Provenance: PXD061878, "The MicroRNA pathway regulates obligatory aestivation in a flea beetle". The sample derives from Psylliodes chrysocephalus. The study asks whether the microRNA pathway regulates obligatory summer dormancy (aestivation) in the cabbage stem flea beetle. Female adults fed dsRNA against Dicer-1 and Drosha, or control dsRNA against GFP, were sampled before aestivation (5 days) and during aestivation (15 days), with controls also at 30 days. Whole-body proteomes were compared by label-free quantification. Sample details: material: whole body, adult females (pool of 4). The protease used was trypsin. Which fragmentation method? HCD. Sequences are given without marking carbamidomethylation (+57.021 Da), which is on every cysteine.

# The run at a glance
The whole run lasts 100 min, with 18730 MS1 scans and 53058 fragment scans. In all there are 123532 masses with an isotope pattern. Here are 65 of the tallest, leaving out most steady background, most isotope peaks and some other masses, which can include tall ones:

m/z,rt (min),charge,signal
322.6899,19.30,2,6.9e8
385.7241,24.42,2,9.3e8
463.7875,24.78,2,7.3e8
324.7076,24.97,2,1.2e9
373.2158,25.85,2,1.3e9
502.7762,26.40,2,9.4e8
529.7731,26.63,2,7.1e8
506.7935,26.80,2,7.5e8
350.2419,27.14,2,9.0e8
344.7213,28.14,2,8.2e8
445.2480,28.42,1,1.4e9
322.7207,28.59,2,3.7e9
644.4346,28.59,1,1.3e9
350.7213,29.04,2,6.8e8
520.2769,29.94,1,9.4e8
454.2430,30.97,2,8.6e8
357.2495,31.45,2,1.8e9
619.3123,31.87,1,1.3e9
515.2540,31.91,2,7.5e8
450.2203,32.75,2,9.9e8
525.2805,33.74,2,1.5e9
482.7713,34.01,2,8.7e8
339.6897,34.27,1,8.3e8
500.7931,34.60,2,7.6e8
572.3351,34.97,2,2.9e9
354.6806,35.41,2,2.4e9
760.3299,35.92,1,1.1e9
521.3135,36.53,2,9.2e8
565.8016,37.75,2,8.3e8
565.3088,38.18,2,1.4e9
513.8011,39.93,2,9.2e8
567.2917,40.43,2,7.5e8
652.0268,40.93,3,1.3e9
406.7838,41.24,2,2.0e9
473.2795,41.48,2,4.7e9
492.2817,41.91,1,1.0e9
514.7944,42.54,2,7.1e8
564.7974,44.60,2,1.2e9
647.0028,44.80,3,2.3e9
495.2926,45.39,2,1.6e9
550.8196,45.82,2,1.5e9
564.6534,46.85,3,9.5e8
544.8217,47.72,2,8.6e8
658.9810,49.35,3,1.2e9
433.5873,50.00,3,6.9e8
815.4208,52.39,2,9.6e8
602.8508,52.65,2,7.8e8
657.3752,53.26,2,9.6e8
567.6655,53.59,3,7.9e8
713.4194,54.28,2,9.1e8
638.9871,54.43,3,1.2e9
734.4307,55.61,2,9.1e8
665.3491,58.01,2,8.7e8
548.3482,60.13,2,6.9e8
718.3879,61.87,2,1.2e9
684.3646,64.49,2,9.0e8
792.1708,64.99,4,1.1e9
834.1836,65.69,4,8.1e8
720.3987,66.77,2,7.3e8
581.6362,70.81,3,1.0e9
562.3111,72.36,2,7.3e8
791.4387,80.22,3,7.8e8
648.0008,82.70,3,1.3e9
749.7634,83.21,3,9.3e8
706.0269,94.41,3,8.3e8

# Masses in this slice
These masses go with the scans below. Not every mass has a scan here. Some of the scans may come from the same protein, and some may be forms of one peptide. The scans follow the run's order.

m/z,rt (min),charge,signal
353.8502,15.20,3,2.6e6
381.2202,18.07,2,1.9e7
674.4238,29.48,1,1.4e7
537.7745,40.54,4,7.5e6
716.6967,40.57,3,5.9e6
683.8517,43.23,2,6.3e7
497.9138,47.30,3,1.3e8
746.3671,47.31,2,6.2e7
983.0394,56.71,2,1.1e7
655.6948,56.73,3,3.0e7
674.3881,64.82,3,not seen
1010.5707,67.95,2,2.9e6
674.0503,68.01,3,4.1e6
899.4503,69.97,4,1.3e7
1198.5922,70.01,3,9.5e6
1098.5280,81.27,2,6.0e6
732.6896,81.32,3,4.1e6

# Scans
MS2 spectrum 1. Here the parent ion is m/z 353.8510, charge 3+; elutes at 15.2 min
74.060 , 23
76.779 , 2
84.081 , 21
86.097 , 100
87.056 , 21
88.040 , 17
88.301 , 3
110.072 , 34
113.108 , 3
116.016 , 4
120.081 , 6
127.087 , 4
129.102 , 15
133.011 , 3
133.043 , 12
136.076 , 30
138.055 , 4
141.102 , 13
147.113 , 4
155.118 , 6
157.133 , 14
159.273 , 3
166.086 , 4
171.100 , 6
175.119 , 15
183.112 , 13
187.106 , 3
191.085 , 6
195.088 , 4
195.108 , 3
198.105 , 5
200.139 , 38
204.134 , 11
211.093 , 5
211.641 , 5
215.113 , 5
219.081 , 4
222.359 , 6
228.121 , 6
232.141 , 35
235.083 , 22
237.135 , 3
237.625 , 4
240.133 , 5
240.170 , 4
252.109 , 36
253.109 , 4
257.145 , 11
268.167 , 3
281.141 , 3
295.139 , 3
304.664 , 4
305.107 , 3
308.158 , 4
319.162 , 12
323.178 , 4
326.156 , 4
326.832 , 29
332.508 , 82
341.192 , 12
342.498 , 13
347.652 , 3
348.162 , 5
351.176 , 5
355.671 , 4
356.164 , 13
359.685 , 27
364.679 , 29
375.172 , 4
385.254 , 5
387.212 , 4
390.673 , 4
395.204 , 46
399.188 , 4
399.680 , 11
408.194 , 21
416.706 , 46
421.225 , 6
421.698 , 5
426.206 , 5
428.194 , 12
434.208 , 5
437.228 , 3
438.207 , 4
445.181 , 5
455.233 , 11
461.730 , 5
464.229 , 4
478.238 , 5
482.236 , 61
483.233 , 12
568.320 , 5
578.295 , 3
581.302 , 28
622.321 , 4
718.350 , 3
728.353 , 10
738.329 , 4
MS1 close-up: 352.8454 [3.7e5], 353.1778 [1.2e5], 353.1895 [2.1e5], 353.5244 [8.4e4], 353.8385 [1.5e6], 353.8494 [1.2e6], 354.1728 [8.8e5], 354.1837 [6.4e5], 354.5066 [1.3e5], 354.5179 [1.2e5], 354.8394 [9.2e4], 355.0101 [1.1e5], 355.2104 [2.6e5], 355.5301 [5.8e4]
Peak assignments:
86.10,imm. L/I
87.06,a1
110.07,imm. H
136.08,imm. Y
175.12,y1
187.11,internal VS
198.11,y3++
200.14,a2
215.11,y2-NH3
232.14,y2
237.14,internal HV
252.11,internal NH
281.14,b5-NH3++
351.18,y6-NH3++
359.69,y6++
395.20,y3
408.19,y7-NH3++
416.71,y7++
434.21,b8-H2O++
438.21,internal NHVS
464.23,y4-H2O
482.24,y4
578.30,b5
581.30,y5
718.35,y6
Hits: {"NINHVSYGR": "99%"}
From: glutamate dehydrogenase [NAD(P)(+)] (PSYICH_LOCUS13718, A0A9P0D849)
Probably mixed in: M(ox)AICINHGK [z=3] - y1 147.11, y2 204.13, b2 219.08, y3 341.19, y4 455.23, y5 568.32, y6 728.35

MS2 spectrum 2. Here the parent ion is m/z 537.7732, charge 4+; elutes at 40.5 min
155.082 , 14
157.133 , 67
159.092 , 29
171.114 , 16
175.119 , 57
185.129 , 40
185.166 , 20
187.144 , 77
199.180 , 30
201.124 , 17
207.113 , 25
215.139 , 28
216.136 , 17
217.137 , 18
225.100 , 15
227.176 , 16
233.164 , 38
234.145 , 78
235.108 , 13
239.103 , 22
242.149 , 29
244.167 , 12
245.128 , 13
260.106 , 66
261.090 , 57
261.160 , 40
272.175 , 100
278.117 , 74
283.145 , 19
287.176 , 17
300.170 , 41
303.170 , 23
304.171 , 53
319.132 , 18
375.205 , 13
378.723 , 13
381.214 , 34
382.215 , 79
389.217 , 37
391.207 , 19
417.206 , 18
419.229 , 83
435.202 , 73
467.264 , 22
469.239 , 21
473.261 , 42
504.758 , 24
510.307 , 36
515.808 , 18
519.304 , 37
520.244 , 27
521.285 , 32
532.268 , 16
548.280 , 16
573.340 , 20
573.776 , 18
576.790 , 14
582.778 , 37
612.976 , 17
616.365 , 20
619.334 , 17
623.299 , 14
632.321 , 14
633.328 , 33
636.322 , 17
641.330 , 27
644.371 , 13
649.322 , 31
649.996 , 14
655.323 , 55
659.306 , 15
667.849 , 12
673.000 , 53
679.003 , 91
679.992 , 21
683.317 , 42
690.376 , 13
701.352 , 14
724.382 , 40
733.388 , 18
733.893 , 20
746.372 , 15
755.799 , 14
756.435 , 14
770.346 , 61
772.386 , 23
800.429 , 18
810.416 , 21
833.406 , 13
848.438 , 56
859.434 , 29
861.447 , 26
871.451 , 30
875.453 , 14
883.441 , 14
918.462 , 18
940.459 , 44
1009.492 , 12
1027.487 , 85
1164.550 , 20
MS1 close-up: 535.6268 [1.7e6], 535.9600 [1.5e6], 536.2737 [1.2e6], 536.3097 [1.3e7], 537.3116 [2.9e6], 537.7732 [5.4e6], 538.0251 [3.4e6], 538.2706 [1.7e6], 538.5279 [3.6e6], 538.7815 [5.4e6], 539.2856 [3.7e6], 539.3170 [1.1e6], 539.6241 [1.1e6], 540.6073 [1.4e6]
Peak assignments:
157.13,a2
175.12,y1
185.13,b2
242.15,b3
382.22,b5-H2O
435.20,y3
573.78,y10-H2O++
582.78,y10++
623.30,y11-H2O++
632.32,y11++
633.33,b13++
636.32,y17+++
655.32,y18+++
679.00,y19+++
683.32,y5
724.38,b15-H2O++
733.39,b15++
733.89,b15++ 13C
746.37,y13++
770.35,y6
772.39,b8
810.42,y14++
848.44,b17-H2O++
883.44,y7
918.46,y16++
940.46,y8
1009.49,y9-H2O
1027.49,y9
1164.55,y10
Hits: {"IAGASEKDIVHSGLSFTMER": "99%"}
From: glutamate dehydrogenase [NAD(P)(+)] (PSYICH_LOCUS13718, A0A9P0D849)

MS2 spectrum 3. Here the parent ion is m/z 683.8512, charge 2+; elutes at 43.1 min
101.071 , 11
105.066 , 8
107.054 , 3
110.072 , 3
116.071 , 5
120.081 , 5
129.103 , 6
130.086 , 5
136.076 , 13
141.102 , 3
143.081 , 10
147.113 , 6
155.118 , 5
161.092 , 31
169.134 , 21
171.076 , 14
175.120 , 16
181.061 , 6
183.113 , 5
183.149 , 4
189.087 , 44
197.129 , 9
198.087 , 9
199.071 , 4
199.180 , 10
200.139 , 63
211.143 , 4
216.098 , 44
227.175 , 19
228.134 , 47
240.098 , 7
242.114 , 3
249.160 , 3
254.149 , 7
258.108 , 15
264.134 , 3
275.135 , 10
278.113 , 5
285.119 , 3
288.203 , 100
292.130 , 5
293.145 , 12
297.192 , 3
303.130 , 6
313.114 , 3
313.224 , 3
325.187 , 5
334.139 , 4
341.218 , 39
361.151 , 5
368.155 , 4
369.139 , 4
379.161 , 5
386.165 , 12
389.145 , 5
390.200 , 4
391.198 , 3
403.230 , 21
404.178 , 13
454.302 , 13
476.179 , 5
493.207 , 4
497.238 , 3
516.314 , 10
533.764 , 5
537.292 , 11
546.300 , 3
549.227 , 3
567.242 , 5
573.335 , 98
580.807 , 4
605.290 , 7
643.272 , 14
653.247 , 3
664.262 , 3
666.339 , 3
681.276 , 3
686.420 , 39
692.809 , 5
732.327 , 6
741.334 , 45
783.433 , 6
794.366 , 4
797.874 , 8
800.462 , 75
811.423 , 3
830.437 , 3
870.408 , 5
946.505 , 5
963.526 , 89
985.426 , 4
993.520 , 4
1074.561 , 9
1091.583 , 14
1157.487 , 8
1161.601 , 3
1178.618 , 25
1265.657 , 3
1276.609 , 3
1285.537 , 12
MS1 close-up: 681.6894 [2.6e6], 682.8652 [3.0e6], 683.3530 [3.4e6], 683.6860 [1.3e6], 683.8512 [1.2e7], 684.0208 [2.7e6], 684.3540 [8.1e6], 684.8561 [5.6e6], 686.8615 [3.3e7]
Peak assignments:
101.07,imm. Q
136.08,imm. Y
161.09,a2
171.08,b2-H2O
175.12,y1
189.09,b2
198.09,internal SQ-H2O
200.14,internal NL-CO
216.10,internal SQ
228.13,internal NL
258.11,b3-H2O
264.13,internal QY-CO
278.11,internal YN
285.12,internal SSQ-H2O
288.20,y2
292.13,internal QY
303.13,internal SSQ
361.15,internal SQY-H2O
379.16,internal SQY
386.17,b4-H2O
391.20,internal YNL
403.23,y3
404.18,b4
493.21,internal SQYN
516.31,y4
537.29,y9-H2O++
546.30,y9++
549.23,b5-H2O
567.24,b5
573.34,y5
580.81,y10-H2O++
664.26,b6-NH3
686.42,y6
783.43,y7-NH3
794.37,b7
800.46,y7
946.51,y8-NH3
963.53,y8
1074.56,y9-NH3
1091.58,y9
1178.62,y10
1265.66,y11
Hits: {"TSSQYNLGLDLR": "99%"}
From: glutamate dehydrogenase [NAD(P)(+)] (PSYICH_LOCUS13718, A0A9P0D849)

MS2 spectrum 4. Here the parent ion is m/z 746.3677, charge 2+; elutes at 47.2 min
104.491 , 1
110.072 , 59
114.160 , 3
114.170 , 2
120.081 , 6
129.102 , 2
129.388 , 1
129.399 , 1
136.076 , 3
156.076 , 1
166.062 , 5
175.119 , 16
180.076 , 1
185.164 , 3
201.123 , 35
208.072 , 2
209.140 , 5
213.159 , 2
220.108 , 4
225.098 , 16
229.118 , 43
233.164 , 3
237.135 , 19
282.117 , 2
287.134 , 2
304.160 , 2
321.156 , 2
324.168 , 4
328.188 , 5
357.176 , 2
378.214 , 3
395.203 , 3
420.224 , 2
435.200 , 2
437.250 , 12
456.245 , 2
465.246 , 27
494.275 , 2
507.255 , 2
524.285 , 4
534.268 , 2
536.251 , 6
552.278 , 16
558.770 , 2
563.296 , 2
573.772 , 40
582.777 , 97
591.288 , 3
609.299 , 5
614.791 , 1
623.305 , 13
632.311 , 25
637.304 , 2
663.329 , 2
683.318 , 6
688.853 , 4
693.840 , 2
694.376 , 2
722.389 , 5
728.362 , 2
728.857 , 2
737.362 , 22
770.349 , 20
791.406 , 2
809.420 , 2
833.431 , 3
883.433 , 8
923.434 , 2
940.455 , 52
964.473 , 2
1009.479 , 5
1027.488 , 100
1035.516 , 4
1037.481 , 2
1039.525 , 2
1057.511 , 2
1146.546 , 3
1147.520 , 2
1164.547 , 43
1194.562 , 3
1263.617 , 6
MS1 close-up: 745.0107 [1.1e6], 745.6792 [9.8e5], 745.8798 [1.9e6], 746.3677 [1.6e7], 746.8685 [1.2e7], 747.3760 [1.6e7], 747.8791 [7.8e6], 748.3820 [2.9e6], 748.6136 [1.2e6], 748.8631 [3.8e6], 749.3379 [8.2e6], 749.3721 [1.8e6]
Relative to scan 2, this peptide measures about 656.34 Da lighter. The peaks in common include scan 2's y5, y6, y7, y8, y9, y10, y10++ and y11++.
Peak assignments:
110.07,imm. H
120.08,imm. F
175.12,y1
185.16,internal IV-CO
201.12,a2
209.14,internal VH-CO
213.16,internal IV
225.10,internal HS
229.12,b2
237.14,internal VH
282.12,internal HSG
287.13,y2-NH3
304.16,y2
324.17,internal VHS
328.19,b3
395.20,internal HSGL
435.20,y3
437.25,a4
465.25,b4
524.29,a5
534.27,b5-H2O
536.25,y4
552.28,b5
573.77,y10-H2O++
582.78,y10++
591.29,b6-H2O
609.30,b6
623.31,y11-H2O++
632.31,y11++
683.32,y5
688.85,y12++
722.39,b7
737.36,p-H2O++
770.35,y6
791.41,b8-H2O
809.42,b8
883.43,y7
923.43,y8-NH3
940.46,y8
1009.48,y9-H2O
1027.49,y9
1039.53,b10-H2O
1146.55,y10-H2O
1147.52,y10-NH3
1164.55,y10
1263.62,y11
Hits: {"DIVHSGLSFTMER": "99%"}
From: glutamate dehydrogenase [NAD(P)(+)] (PSYICH_LOCUS13718, A0A9P0D849)
Probably mixed in: ADIGVAMGIAGSDVSK [z=2] - b4 357.18, b5 456.25, y7 663.33, y9 833.43, y10 964.47, y11 1035.52

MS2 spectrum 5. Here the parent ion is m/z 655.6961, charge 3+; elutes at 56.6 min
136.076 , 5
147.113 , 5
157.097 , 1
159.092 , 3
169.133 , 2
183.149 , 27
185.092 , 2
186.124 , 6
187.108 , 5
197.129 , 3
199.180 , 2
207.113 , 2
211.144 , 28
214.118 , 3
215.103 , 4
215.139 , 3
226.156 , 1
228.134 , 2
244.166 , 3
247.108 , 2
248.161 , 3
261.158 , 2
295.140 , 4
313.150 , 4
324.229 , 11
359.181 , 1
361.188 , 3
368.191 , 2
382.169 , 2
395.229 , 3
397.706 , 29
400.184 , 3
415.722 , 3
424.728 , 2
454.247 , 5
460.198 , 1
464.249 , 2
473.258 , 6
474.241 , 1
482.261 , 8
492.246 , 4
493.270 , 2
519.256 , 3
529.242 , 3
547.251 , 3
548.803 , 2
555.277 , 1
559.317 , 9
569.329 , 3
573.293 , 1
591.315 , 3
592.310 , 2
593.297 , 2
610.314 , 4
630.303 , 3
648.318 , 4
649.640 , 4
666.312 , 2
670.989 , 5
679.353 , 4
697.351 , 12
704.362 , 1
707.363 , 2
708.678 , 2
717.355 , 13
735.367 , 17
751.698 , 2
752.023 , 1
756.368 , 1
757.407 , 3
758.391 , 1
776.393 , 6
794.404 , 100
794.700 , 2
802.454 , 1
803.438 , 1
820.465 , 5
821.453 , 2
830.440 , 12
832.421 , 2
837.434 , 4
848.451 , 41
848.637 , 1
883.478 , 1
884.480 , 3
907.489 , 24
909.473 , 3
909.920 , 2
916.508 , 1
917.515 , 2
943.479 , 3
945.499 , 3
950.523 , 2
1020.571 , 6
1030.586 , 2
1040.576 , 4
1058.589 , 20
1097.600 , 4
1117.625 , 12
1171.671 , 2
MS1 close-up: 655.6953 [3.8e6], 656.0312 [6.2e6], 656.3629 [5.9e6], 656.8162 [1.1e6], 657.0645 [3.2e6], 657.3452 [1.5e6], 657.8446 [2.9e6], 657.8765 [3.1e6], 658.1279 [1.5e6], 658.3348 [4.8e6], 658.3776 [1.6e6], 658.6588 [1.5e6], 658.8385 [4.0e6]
Peak assignments:
147.11,y1
157.10,internal VG
183.15,internal IP-CO
185.09,internal PS
187.11,internal DV-CO
211.14,internal IP
215.10,internal DV
248.16,y2
295.14,internal PSQ-H2O
313.15,internal PSQ
324.23,internal IPI
359.18,b7-H2O++
368.19,b7++
395.23,y3
397.71,y7++
400.18,internal PSQS
415.72,b8-H2O++
424.73,b8++
454.25,y8++
464.25,y4-H2O
473.26,b9++
482.26,y4
492.25,b4
547.25,internal PSQSF
559.32,y10++
591.32,b5
592.31,y5-H2O
593.30,y5-NH3
610.31,y5
697.35,y6
717.36,b7-H2O
735.37,b7
776.39,y7-H2O
794.40,y7
830.44,b8-H2O
848.45,b8
907.49,y8
917.52,a9
945.50,b9
1020.57,y9
1040.58,b10-H2O
1058.59,b10
1117.63,y10
1171.67,b11
Hits: {"KFTDVGSIPILPSQSFTK": "99%"}
From: glutamate dehydrogenase [NAD(P)(+)] (PSYICH_LOCUS13718, A0A9P0D849)

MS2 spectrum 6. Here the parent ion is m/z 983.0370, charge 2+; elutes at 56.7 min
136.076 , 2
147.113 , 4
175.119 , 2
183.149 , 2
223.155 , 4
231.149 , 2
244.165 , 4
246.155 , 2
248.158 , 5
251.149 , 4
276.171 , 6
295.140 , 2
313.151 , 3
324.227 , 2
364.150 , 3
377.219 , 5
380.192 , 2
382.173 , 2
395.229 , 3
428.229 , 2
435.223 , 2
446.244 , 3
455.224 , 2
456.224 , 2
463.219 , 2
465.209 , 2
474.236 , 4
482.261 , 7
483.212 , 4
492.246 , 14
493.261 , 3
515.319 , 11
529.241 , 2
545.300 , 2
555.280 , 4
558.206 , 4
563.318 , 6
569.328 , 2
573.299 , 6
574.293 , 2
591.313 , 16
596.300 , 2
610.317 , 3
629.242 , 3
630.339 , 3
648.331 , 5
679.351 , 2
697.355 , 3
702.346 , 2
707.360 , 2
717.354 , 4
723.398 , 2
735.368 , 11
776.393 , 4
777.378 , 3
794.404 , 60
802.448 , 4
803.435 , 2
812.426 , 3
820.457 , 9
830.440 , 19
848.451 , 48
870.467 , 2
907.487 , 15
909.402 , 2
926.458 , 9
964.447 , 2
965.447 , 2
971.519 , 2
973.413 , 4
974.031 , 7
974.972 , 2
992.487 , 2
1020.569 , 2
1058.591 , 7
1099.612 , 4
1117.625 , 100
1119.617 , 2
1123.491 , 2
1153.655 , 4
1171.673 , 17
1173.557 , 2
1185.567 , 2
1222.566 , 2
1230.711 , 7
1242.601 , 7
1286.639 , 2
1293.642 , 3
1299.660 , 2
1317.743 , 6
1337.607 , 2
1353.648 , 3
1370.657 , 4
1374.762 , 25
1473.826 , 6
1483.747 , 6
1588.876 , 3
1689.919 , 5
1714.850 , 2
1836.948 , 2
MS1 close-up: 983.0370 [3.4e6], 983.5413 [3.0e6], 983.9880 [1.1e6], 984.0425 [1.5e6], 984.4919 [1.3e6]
The same neutral mass as scan 5, in a different charge state and at about the same time. Recurring here: scan 5's y3, y4, y5, y6, y7, y8, y9 and y10.
Peak assignments:
147.11,y1
248.16,y2
276.17,b2
295.14,internal PSQ-H2O
313.15,internal PSQ
324.23,internal IPI
364.15,internal FTD
377.22,b3
395.23,y3
463.22,internal FTDV
474.24,b4-H2O
482.26,y4
492.25,b4
563.32,a5
573.30,b5-H2O
574.29,b5-NH3
591.31,b5
610.32,y5
648.33,b6
697.36,y6
717.35,b7-H2O
735.37,b7
776.39,y7-H2O
777.38,y7-NH3
794.40,y7
820.46,a8
830.44,b8-H2O
848.45,b8
907.49,y8
974.03,p-H2O++
1020.57,y9
1058.59,b10
1099.61,y10-H2O
1117.63,y10
1153.66,b11-H2O
1171.67,b11
1230.71,y11
1317.74,y12
1374.76,y13
1473.83,y14
1689.92,y16
Hits: {"KFTDVGSIPILPSQSFTK": "99%"}
From: glutamate dehydrogenase [NAD(P)(+)] (PSYICH_LOCUS13718, A0A9P0D849)

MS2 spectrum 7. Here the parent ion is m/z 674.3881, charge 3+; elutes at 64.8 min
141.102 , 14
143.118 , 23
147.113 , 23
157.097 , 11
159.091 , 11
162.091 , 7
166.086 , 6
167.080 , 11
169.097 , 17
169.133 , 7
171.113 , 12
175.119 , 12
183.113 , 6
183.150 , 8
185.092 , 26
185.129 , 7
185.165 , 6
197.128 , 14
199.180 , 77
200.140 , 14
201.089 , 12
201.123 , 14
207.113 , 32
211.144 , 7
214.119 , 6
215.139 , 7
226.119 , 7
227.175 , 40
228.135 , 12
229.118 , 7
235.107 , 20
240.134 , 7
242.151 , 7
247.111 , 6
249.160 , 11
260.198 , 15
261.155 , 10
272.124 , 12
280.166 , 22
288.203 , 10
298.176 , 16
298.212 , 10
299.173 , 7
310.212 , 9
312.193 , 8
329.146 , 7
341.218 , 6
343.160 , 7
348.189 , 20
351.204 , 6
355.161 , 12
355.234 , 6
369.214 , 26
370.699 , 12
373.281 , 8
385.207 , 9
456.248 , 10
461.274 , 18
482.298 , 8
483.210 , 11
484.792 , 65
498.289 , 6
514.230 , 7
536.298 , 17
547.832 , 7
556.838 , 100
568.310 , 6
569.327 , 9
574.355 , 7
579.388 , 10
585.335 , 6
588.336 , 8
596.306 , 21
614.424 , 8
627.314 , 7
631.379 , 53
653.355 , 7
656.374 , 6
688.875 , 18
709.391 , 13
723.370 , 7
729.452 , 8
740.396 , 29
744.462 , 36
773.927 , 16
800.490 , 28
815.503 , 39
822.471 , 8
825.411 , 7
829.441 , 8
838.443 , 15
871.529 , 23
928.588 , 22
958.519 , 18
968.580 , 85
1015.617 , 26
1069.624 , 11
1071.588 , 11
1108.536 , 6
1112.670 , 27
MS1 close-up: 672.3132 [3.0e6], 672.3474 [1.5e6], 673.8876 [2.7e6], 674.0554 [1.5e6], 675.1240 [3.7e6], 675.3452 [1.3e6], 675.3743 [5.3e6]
Peak assignments:
147.11,y1
199.18,a2
227.18,b2
240.13,internal PAA
260.20,y2
272.12,internal AEA
298.21,b3
312.19,internal PLT
343.16,internal AEAA
355.16,internal PAAD
355.23,internal QIL
369.21,internal GPLT
373.28,y3
385.21,internal IAEA
484.79,y9++
498.29,b5
569.33,b6
596.31,internal PAADQI
614.42,y5
631.38,y12-H2O++
723.37,b8-NH3
729.45,y6
740.40,b8
800.49,y7
871.53,y8
968.58,y9
1069.62,y10
Hits: {"IIAEAANGPLTPAADQILLK as its M+2 isotope": "98%"}
From: glutamate dehydrogenase [NAD(P)(+)] (PSYICH_LOCUS13718, A0A9P0D849)

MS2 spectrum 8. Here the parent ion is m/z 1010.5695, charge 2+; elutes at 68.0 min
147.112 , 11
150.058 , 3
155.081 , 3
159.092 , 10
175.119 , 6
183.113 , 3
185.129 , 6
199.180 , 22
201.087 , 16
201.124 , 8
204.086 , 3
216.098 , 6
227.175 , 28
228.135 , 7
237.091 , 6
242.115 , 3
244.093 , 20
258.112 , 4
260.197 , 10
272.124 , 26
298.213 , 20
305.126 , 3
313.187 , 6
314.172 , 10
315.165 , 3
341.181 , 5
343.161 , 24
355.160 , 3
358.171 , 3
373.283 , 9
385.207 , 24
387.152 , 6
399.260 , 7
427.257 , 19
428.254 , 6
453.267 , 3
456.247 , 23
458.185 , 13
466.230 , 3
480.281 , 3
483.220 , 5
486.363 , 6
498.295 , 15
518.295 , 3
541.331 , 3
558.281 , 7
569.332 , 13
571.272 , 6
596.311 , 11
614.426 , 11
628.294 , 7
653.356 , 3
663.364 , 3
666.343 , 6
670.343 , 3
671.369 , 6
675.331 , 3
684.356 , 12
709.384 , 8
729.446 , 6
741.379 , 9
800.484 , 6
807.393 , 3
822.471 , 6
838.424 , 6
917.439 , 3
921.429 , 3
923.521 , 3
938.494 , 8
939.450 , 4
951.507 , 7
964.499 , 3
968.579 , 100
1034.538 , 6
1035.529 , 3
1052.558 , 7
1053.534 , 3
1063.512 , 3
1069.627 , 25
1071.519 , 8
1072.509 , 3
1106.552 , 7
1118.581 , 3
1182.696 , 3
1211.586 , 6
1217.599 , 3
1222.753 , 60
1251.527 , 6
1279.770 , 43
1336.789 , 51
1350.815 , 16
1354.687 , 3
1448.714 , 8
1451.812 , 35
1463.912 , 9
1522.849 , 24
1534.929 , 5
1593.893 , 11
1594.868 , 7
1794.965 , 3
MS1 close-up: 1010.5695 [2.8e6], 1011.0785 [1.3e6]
Peak assignments:
147.11,y1
155.08,internal GP
185.13,internal IA
199.18,a2
201.09,internal AE
216.10,internal DQ-CO
227.18,b2
244.09,internal DQ
260.20,y2
272.12,internal AEA
298.21,b3
314.17,internal IAE
341.18,internal TPAA
343.16,internal AEAA
355.16,internal PAAD
373.28,y3
385.21,internal IAEA
387.15,internal EAAN(deam)
399.26,a4
427.26,b4
480.28,b5-H2O
483.22,internal PAADQ
486.36,y4
498.30,b5
541.33,a6
569.33,b6
614.43,y5
666.34,b7-H2O
684.36,b7
729.45,y6
741.38,b8
800.48,y7
838.42,b9
923.52,a10
951.51,b10
968.58,y9
1034.54,b11-H2O
1035.53,b11-NH3
1052.56,b11
1069.63,y10
1182.70,y11
1279.77,y12
1336.79,y13
1451.81,y14
1522.85,y15
1593.89,y16
Hits: {"IIAEAAN(deam)GPLTPAADQILLK": "99%"}
From: glutamate dehydrogenase [NAD(P)(+)] (PSYICH_LOCUS13718, A0A9P0D849)

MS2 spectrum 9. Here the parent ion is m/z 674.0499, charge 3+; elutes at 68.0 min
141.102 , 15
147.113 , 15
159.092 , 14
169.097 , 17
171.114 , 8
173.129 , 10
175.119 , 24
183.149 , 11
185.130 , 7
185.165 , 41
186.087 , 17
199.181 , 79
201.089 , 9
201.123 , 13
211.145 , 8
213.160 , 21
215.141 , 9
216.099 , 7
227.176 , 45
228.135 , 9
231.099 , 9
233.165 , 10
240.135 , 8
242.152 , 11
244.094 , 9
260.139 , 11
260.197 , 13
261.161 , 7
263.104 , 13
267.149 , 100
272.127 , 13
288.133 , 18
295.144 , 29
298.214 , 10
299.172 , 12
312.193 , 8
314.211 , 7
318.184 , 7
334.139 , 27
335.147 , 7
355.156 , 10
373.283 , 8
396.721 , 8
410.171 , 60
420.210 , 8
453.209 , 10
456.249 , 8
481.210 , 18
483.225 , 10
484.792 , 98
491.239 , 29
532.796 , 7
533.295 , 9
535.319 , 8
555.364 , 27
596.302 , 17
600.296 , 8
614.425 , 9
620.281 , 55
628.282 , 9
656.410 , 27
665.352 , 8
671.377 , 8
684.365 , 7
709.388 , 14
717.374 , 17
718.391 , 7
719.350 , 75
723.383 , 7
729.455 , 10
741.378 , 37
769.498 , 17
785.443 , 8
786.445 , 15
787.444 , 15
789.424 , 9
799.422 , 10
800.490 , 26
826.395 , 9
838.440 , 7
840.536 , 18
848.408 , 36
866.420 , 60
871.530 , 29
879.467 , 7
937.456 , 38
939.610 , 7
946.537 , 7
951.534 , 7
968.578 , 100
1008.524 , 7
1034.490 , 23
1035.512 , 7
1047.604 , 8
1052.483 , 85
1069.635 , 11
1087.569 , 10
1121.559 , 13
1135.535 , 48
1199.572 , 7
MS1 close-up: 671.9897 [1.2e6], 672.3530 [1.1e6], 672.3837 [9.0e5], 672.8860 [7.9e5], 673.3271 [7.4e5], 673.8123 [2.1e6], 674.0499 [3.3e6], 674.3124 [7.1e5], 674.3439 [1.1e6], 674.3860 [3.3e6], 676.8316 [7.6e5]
Same neutral mass as scan 8, in a different charge state and at about the same time. Recurring here: that scan's y1, y2, y3, y5, y6, y7, y9 and y10.
Peak assignments:
147.11,y1
199.18,a2
227.18,b2
240.14,internal PAA
244.09,internal AN(deam)G
260.20,y2
272.13,internal AEA
298.21,b3
312.19,internal PLT
373.28,y3
483.23,internal PAADQ
484.79,y9++
535.32,y10++
596.30,internal PAADQI
614.43,y5
684.37,b7
729.46,y6
741.38,b8
800.49,y7
838.44,b9
871.53,y8
968.58,y9
1069.64,y10
Hits: {"IIAEAAN(deam)GPLTPAADQILLK": "95%"}
From: glutamate dehydrogenase [NAD(P)(+)] (PSYICH_LOCUS13718, A0A9P0D849)

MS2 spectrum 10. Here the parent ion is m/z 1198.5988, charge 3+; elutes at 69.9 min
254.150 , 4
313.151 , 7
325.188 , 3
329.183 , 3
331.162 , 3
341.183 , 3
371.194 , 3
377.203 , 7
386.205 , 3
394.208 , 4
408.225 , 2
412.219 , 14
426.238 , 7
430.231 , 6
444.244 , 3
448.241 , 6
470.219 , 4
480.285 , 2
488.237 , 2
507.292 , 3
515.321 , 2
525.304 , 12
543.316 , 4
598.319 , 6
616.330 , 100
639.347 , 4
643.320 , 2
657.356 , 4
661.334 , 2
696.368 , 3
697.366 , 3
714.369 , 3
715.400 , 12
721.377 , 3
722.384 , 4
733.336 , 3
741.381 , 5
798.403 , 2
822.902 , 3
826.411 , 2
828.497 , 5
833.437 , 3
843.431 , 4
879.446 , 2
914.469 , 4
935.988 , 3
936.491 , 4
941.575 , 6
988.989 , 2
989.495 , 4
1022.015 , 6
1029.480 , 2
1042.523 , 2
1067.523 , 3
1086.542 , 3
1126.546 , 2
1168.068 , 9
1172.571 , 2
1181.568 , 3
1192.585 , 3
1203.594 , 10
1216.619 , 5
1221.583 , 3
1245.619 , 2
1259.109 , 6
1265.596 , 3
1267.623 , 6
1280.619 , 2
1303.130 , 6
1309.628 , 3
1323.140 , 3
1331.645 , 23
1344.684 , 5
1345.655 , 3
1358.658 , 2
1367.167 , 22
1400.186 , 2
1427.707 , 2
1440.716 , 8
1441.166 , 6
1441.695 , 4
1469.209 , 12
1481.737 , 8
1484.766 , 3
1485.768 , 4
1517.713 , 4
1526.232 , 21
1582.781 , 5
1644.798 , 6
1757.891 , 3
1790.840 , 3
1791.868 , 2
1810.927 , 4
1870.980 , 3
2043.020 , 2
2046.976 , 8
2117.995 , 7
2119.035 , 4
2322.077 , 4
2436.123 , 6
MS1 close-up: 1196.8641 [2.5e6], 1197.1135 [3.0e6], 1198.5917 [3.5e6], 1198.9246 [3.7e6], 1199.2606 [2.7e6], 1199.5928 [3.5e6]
Peak assignments:
254.15,b3-H2O
329.18,b4
331.16,internal TAGT
341.18,internal PAAT
377.20,y3
386.21,internal GTIN
412.22,b5-H2O
430.23,b5
448.24,y4
515.32,a6
525.30,b6-H2O
543.32,b6
598.32,y6-H2O
616.33,y6
639.35,b7-H2O
657.36,b7
696.37,b8-H2O
714.37,b8
715.40,y7
741.38,y13++
822.90,y14++
828.50,y8
843.43,b9-H2O
879.45,y15++
914.47,b10-H2O
935.99,y16++
936.49,y16++ 13C
941.58,y9
989.50,b11
1022.02,y18++
1042.52,b12-H2O
1086.54,y19++
1168.07,y20++
1192.59,p-H2O+++
1203.59,y21++
1216.62,y11
1259.11,y22-NH3++
1267.62,y22++
1303.13,y23++
1323.14,y24-NH3++
1331.65,y24++
1344.68,y12
1358.66,y25-NH3++
1367.17,y25++
1440.72,y26++
1469.21,y27++
1481.74,y13
1517.71,y28-NH3++
1526.23,y28++
1582.78,y29++
1644.80,y14
1757.89,y15
1870.98,y16
2043.02,y18
Hits: {"VTAGTINGFAGAQAYEGDLLYHQCDILVPAATEK": "90%"}
From: glutamate dehydrogenase [NAD(P)(+)] (PSYICH_LOCUS13718, A0A9P0D849)

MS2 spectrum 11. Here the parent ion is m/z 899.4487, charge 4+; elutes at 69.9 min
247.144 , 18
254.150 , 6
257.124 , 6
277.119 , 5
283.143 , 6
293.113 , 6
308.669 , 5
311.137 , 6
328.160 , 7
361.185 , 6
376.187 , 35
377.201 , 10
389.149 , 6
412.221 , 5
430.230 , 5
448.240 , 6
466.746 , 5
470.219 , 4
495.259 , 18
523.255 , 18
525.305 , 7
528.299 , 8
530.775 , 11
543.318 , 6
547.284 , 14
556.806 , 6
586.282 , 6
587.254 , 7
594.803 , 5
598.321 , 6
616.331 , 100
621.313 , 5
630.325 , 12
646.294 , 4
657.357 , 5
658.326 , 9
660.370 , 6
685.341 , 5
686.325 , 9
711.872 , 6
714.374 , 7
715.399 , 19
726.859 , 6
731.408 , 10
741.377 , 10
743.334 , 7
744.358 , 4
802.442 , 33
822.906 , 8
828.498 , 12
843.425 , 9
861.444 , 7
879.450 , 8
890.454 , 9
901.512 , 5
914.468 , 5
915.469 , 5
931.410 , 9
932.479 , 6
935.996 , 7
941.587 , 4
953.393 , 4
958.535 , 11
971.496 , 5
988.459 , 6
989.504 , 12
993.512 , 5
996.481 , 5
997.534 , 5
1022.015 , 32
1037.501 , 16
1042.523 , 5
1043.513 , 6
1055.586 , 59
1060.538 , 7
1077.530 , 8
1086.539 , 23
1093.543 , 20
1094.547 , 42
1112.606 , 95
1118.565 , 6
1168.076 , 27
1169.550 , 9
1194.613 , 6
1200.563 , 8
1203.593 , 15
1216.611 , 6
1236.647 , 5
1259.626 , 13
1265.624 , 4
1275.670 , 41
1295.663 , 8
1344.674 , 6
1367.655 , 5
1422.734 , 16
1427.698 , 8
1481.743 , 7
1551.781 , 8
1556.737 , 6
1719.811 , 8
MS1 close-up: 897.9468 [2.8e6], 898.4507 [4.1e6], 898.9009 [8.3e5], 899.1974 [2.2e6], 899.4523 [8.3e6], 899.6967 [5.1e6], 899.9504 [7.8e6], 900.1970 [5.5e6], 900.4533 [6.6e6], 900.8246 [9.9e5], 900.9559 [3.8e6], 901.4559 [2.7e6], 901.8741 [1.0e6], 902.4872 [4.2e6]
Peak assignments:
254.15,b3-H2O
257.12,internal GAQ
308.67,y6++
328.16,internal AGAQ
377.20,y3
389.15,internal CDI
412.22,b5-H2O
430.23,b5
448.24,y4
525.31,b6-H2O
543.32,b6
598.32,y6-H2O
616.33,y6
657.36,b7
714.37,b8
715.40,y7
741.38,y13++
822.91,y14++
828.50,y8
843.43,b9-H2O
861.44,b9
879.45,y15++
914.47,b10-H2O
915.47,b10-NH3
932.48,b10
936.00,y16++
971.50,b11-H2O
989.50,b11
993.51,y17++
1022.02,y18++
1042.52,b12-H2O
1043.51,b12-NH3
1060.54,b12
1077.53,y19-H2O++
1086.54,y19++
1168.08,y20++
1203.59,y21++
1216.61,y11
1259.63,b14
1344.67,y12
1481.74,y13
Hits: {"VTAGTINGFAGAQAYEGDLLYHQCDILVPAATEK as its M+1 isotope": "99%"}
From: glutamate dehydrogenase [NAD(P)(+)] (PSYICH_LOCUS13718, A0A9P0D849)

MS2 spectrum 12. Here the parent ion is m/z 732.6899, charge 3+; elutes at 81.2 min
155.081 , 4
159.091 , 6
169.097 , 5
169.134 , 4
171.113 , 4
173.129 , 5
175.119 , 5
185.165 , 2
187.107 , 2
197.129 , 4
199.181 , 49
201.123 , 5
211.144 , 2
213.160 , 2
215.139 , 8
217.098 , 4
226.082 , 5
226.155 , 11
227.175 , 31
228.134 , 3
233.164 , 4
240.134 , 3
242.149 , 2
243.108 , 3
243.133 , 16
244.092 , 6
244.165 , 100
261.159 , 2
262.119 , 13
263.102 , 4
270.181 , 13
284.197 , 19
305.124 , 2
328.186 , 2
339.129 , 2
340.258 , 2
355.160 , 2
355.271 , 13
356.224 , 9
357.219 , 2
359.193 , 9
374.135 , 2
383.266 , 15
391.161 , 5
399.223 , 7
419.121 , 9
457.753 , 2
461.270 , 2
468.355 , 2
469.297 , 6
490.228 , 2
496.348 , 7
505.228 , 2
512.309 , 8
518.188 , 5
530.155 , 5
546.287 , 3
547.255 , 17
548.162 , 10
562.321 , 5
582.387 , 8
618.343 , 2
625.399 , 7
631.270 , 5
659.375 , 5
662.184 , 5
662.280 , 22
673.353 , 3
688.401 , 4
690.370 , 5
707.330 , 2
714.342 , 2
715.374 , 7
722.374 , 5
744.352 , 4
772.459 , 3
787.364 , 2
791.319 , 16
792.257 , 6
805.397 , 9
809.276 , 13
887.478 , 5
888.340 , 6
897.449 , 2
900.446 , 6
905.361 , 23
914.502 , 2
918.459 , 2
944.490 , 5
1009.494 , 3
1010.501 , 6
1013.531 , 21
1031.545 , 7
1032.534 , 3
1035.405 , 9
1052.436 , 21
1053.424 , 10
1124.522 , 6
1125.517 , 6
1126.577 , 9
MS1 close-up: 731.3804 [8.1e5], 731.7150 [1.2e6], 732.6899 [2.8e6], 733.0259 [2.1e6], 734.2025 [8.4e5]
Peak assignments:
171.11,internal IG
173.13,internal SI-CO
185.17,internal VI-CO
199.18,a2
201.12,internal SI
213.16,internal VI
215.14,internal IE-CO
226.08,internal NE-H2O
226.16,y2-H2O
227.18,b2
233.16,internal IF-CO
243.13,internal IE
244.09,internal NE
244.17,y2
261.16,internal IF
262.12,internal FN
263.10,internal FD
270.18,internal IGV
284.20,b3
355.27,a4
359.19,y3
383.27,b4
391.16,internal FNE
399.22,internal GVIE
419.12,internal N(deam)GMD
468.36,a5
490.23,y4
496.35,b5
505.23,internal IEFD
547.26,y5
662.28,y6
772.46,b7
791.32,y7
887.48,b8
888.34,y8-NH3
905.36,y8
1013.53,b10-H2O
1031.55,b10
1035.41,y9-NH3
1052.44,y9
Hits: {"IIGVIEFDGSIFNEN(deam)GMDPK": "99%"}
From: glutamate dehydrogenase [NAD(P)(+)] (PSYICH_LOCUS13718, A0A9P0D849)

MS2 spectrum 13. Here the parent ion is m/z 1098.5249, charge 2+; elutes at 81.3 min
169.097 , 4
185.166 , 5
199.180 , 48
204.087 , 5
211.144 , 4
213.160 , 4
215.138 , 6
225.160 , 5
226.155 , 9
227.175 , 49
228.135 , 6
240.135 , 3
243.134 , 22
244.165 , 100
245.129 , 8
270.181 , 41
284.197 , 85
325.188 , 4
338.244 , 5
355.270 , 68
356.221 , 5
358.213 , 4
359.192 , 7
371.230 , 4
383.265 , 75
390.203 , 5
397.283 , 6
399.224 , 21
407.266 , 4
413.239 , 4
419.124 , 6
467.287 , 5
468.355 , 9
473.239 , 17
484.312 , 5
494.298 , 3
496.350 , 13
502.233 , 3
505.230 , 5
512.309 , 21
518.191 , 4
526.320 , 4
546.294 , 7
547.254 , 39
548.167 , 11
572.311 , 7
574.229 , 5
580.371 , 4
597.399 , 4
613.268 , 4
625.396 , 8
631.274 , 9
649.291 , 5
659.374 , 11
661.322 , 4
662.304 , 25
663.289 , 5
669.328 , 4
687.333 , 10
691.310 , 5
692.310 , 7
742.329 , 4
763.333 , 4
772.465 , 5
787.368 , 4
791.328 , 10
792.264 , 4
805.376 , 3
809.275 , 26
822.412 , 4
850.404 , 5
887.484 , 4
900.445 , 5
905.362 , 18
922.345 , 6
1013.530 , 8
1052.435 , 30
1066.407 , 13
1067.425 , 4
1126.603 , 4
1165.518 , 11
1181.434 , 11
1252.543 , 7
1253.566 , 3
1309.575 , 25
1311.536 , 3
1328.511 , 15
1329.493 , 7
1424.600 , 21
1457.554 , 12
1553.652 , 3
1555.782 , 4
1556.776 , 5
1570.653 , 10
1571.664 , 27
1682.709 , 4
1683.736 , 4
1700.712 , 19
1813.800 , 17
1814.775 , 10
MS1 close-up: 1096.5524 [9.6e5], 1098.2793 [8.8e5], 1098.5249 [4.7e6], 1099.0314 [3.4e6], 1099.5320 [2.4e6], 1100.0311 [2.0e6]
Same neutral mass as scan 12, in a different charge state and at about the same time. The peaks in common include that scan's b7, b8, y2, y3, y5, y7, y8 and y9.
Peak assignments:
185.17,internal VI-CO
199.18,a2
213.16,internal VI
215.14,internal IE-CO
226.16,y2-H2O
227.18,b2
243.13,internal IE
244.17,y2
270.18,internal IGV
284.20,b3
355.27,a4
359.19,y3
383.27,b4
390.20,internal IEF
399.22,internal GVIE
419.12,internal N(deam)GMD
468.36,a5
496.35,b5
505.23,internal IEFD
547.25,y5
597.40,a6
625.40,b6
772.47,b7
791.33,y7
887.48,b8
905.36,y8
1013.53,b10-H2O
1052.44,y9
1165.52,y10
1252.54,y11
1309.58,y12
1424.60,y13
1553.65,y14-H2O
1571.66,y14
1682.71,y15-H2O
1700.71,y15
1813.80,y16
Hits: {"IIGVIEFDGSIFNEN(deam)GMDPK": "98%"}
From: glutamate dehydrogenase [NAD(P)(+)] (PSYICH_LOCUS13718, A0A9P0D849)

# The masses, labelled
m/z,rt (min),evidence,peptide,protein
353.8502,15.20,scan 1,NINHVSYGR,glutamate dehydrogenase [NAD(P)(+)] (A0A9P0D849)
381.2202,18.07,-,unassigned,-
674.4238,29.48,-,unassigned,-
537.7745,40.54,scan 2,IAGASEKDIVHSGLSFTMER,glutamate dehydrogenase [NAD(P)(+)] (A0A9P0D849)
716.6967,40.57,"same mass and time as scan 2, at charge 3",IAGASEKDIVHSGLSFTMER,glutamate dehydrogenase [NAD(P)(+)] (A0A9P0D849)
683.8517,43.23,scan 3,TSSQYNLGLDLR,glutamate dehydrogenase [NAD(P)(+)] (A0A9P0D849)
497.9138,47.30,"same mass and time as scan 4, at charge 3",DIVHSGLSFTMER,glutamate dehydrogenase [NAD(P)(+)] (A0A9P0D849)
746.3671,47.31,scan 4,DIVHSGLSFTMER,glutamate dehydrogenase [NAD(P)(+)] (A0A9P0D849)
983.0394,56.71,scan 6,KFTDVGSIPILPSQSFTK,glutamate dehydrogenase [NAD(P)(+)] (A0A9P0D849)
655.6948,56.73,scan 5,KFTDVGSIPILPSQSFTK,glutamate dehydrogenase [NAD(P)(+)] (A0A9P0D849)
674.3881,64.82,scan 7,IIAEAANGPLTPAADQILLK as its M+2 isotope,glutamate dehydrogenase [NAD(P)(+)] (A0A9P0D849)
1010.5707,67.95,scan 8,IIAEAAN(deam)GPLTPAADQILLK,glutamate dehydrogenase [NAD(P)(+)] (A0A9P0D849)
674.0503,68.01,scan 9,IIAEAAN(deam)GPLTPAADQILLK,glutamate dehydrogenase [NAD(P)(+)] (A0A9P0D849)
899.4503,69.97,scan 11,VTAGTINGFAGAQAYEGDLLYHQCDILVPAATEK as its M+1 isotope,glutamate dehydrogenase [NAD(P)(+)] (A0A9P0D849)
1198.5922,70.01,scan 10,VTAGTINGFAGAQAYEGDLLYHQCDILVPAATEK,glutamate dehydrogenase [NAD(P)(+)] (A0A9P0D849)
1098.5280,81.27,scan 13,IIGVIEFDGSIFNEN(deam)GMDPK,glutamate dehydrogenase [NAD(P)(+)] (A0A9P0D849)
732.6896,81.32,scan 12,IIGVIEFDGSIFNEN(deam)GMDPK,glutamate dehydrogenase [NAD(P)(+)] (A0A9P0D849)

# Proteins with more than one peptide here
- Scans 1, 2, 3, 4, 5, 6, 7, 8, 9, 10, 11, 12 and 13: 8 peptides of glutamate dehydrogenase [NAD(P)(+)] (PSYICH_LOCUS13718, A0A9P0D849). These scans cover residues 324-343, 350-383, 397-416, 442-450, 474-491, 493-512 and 520-531 of its 553 residues.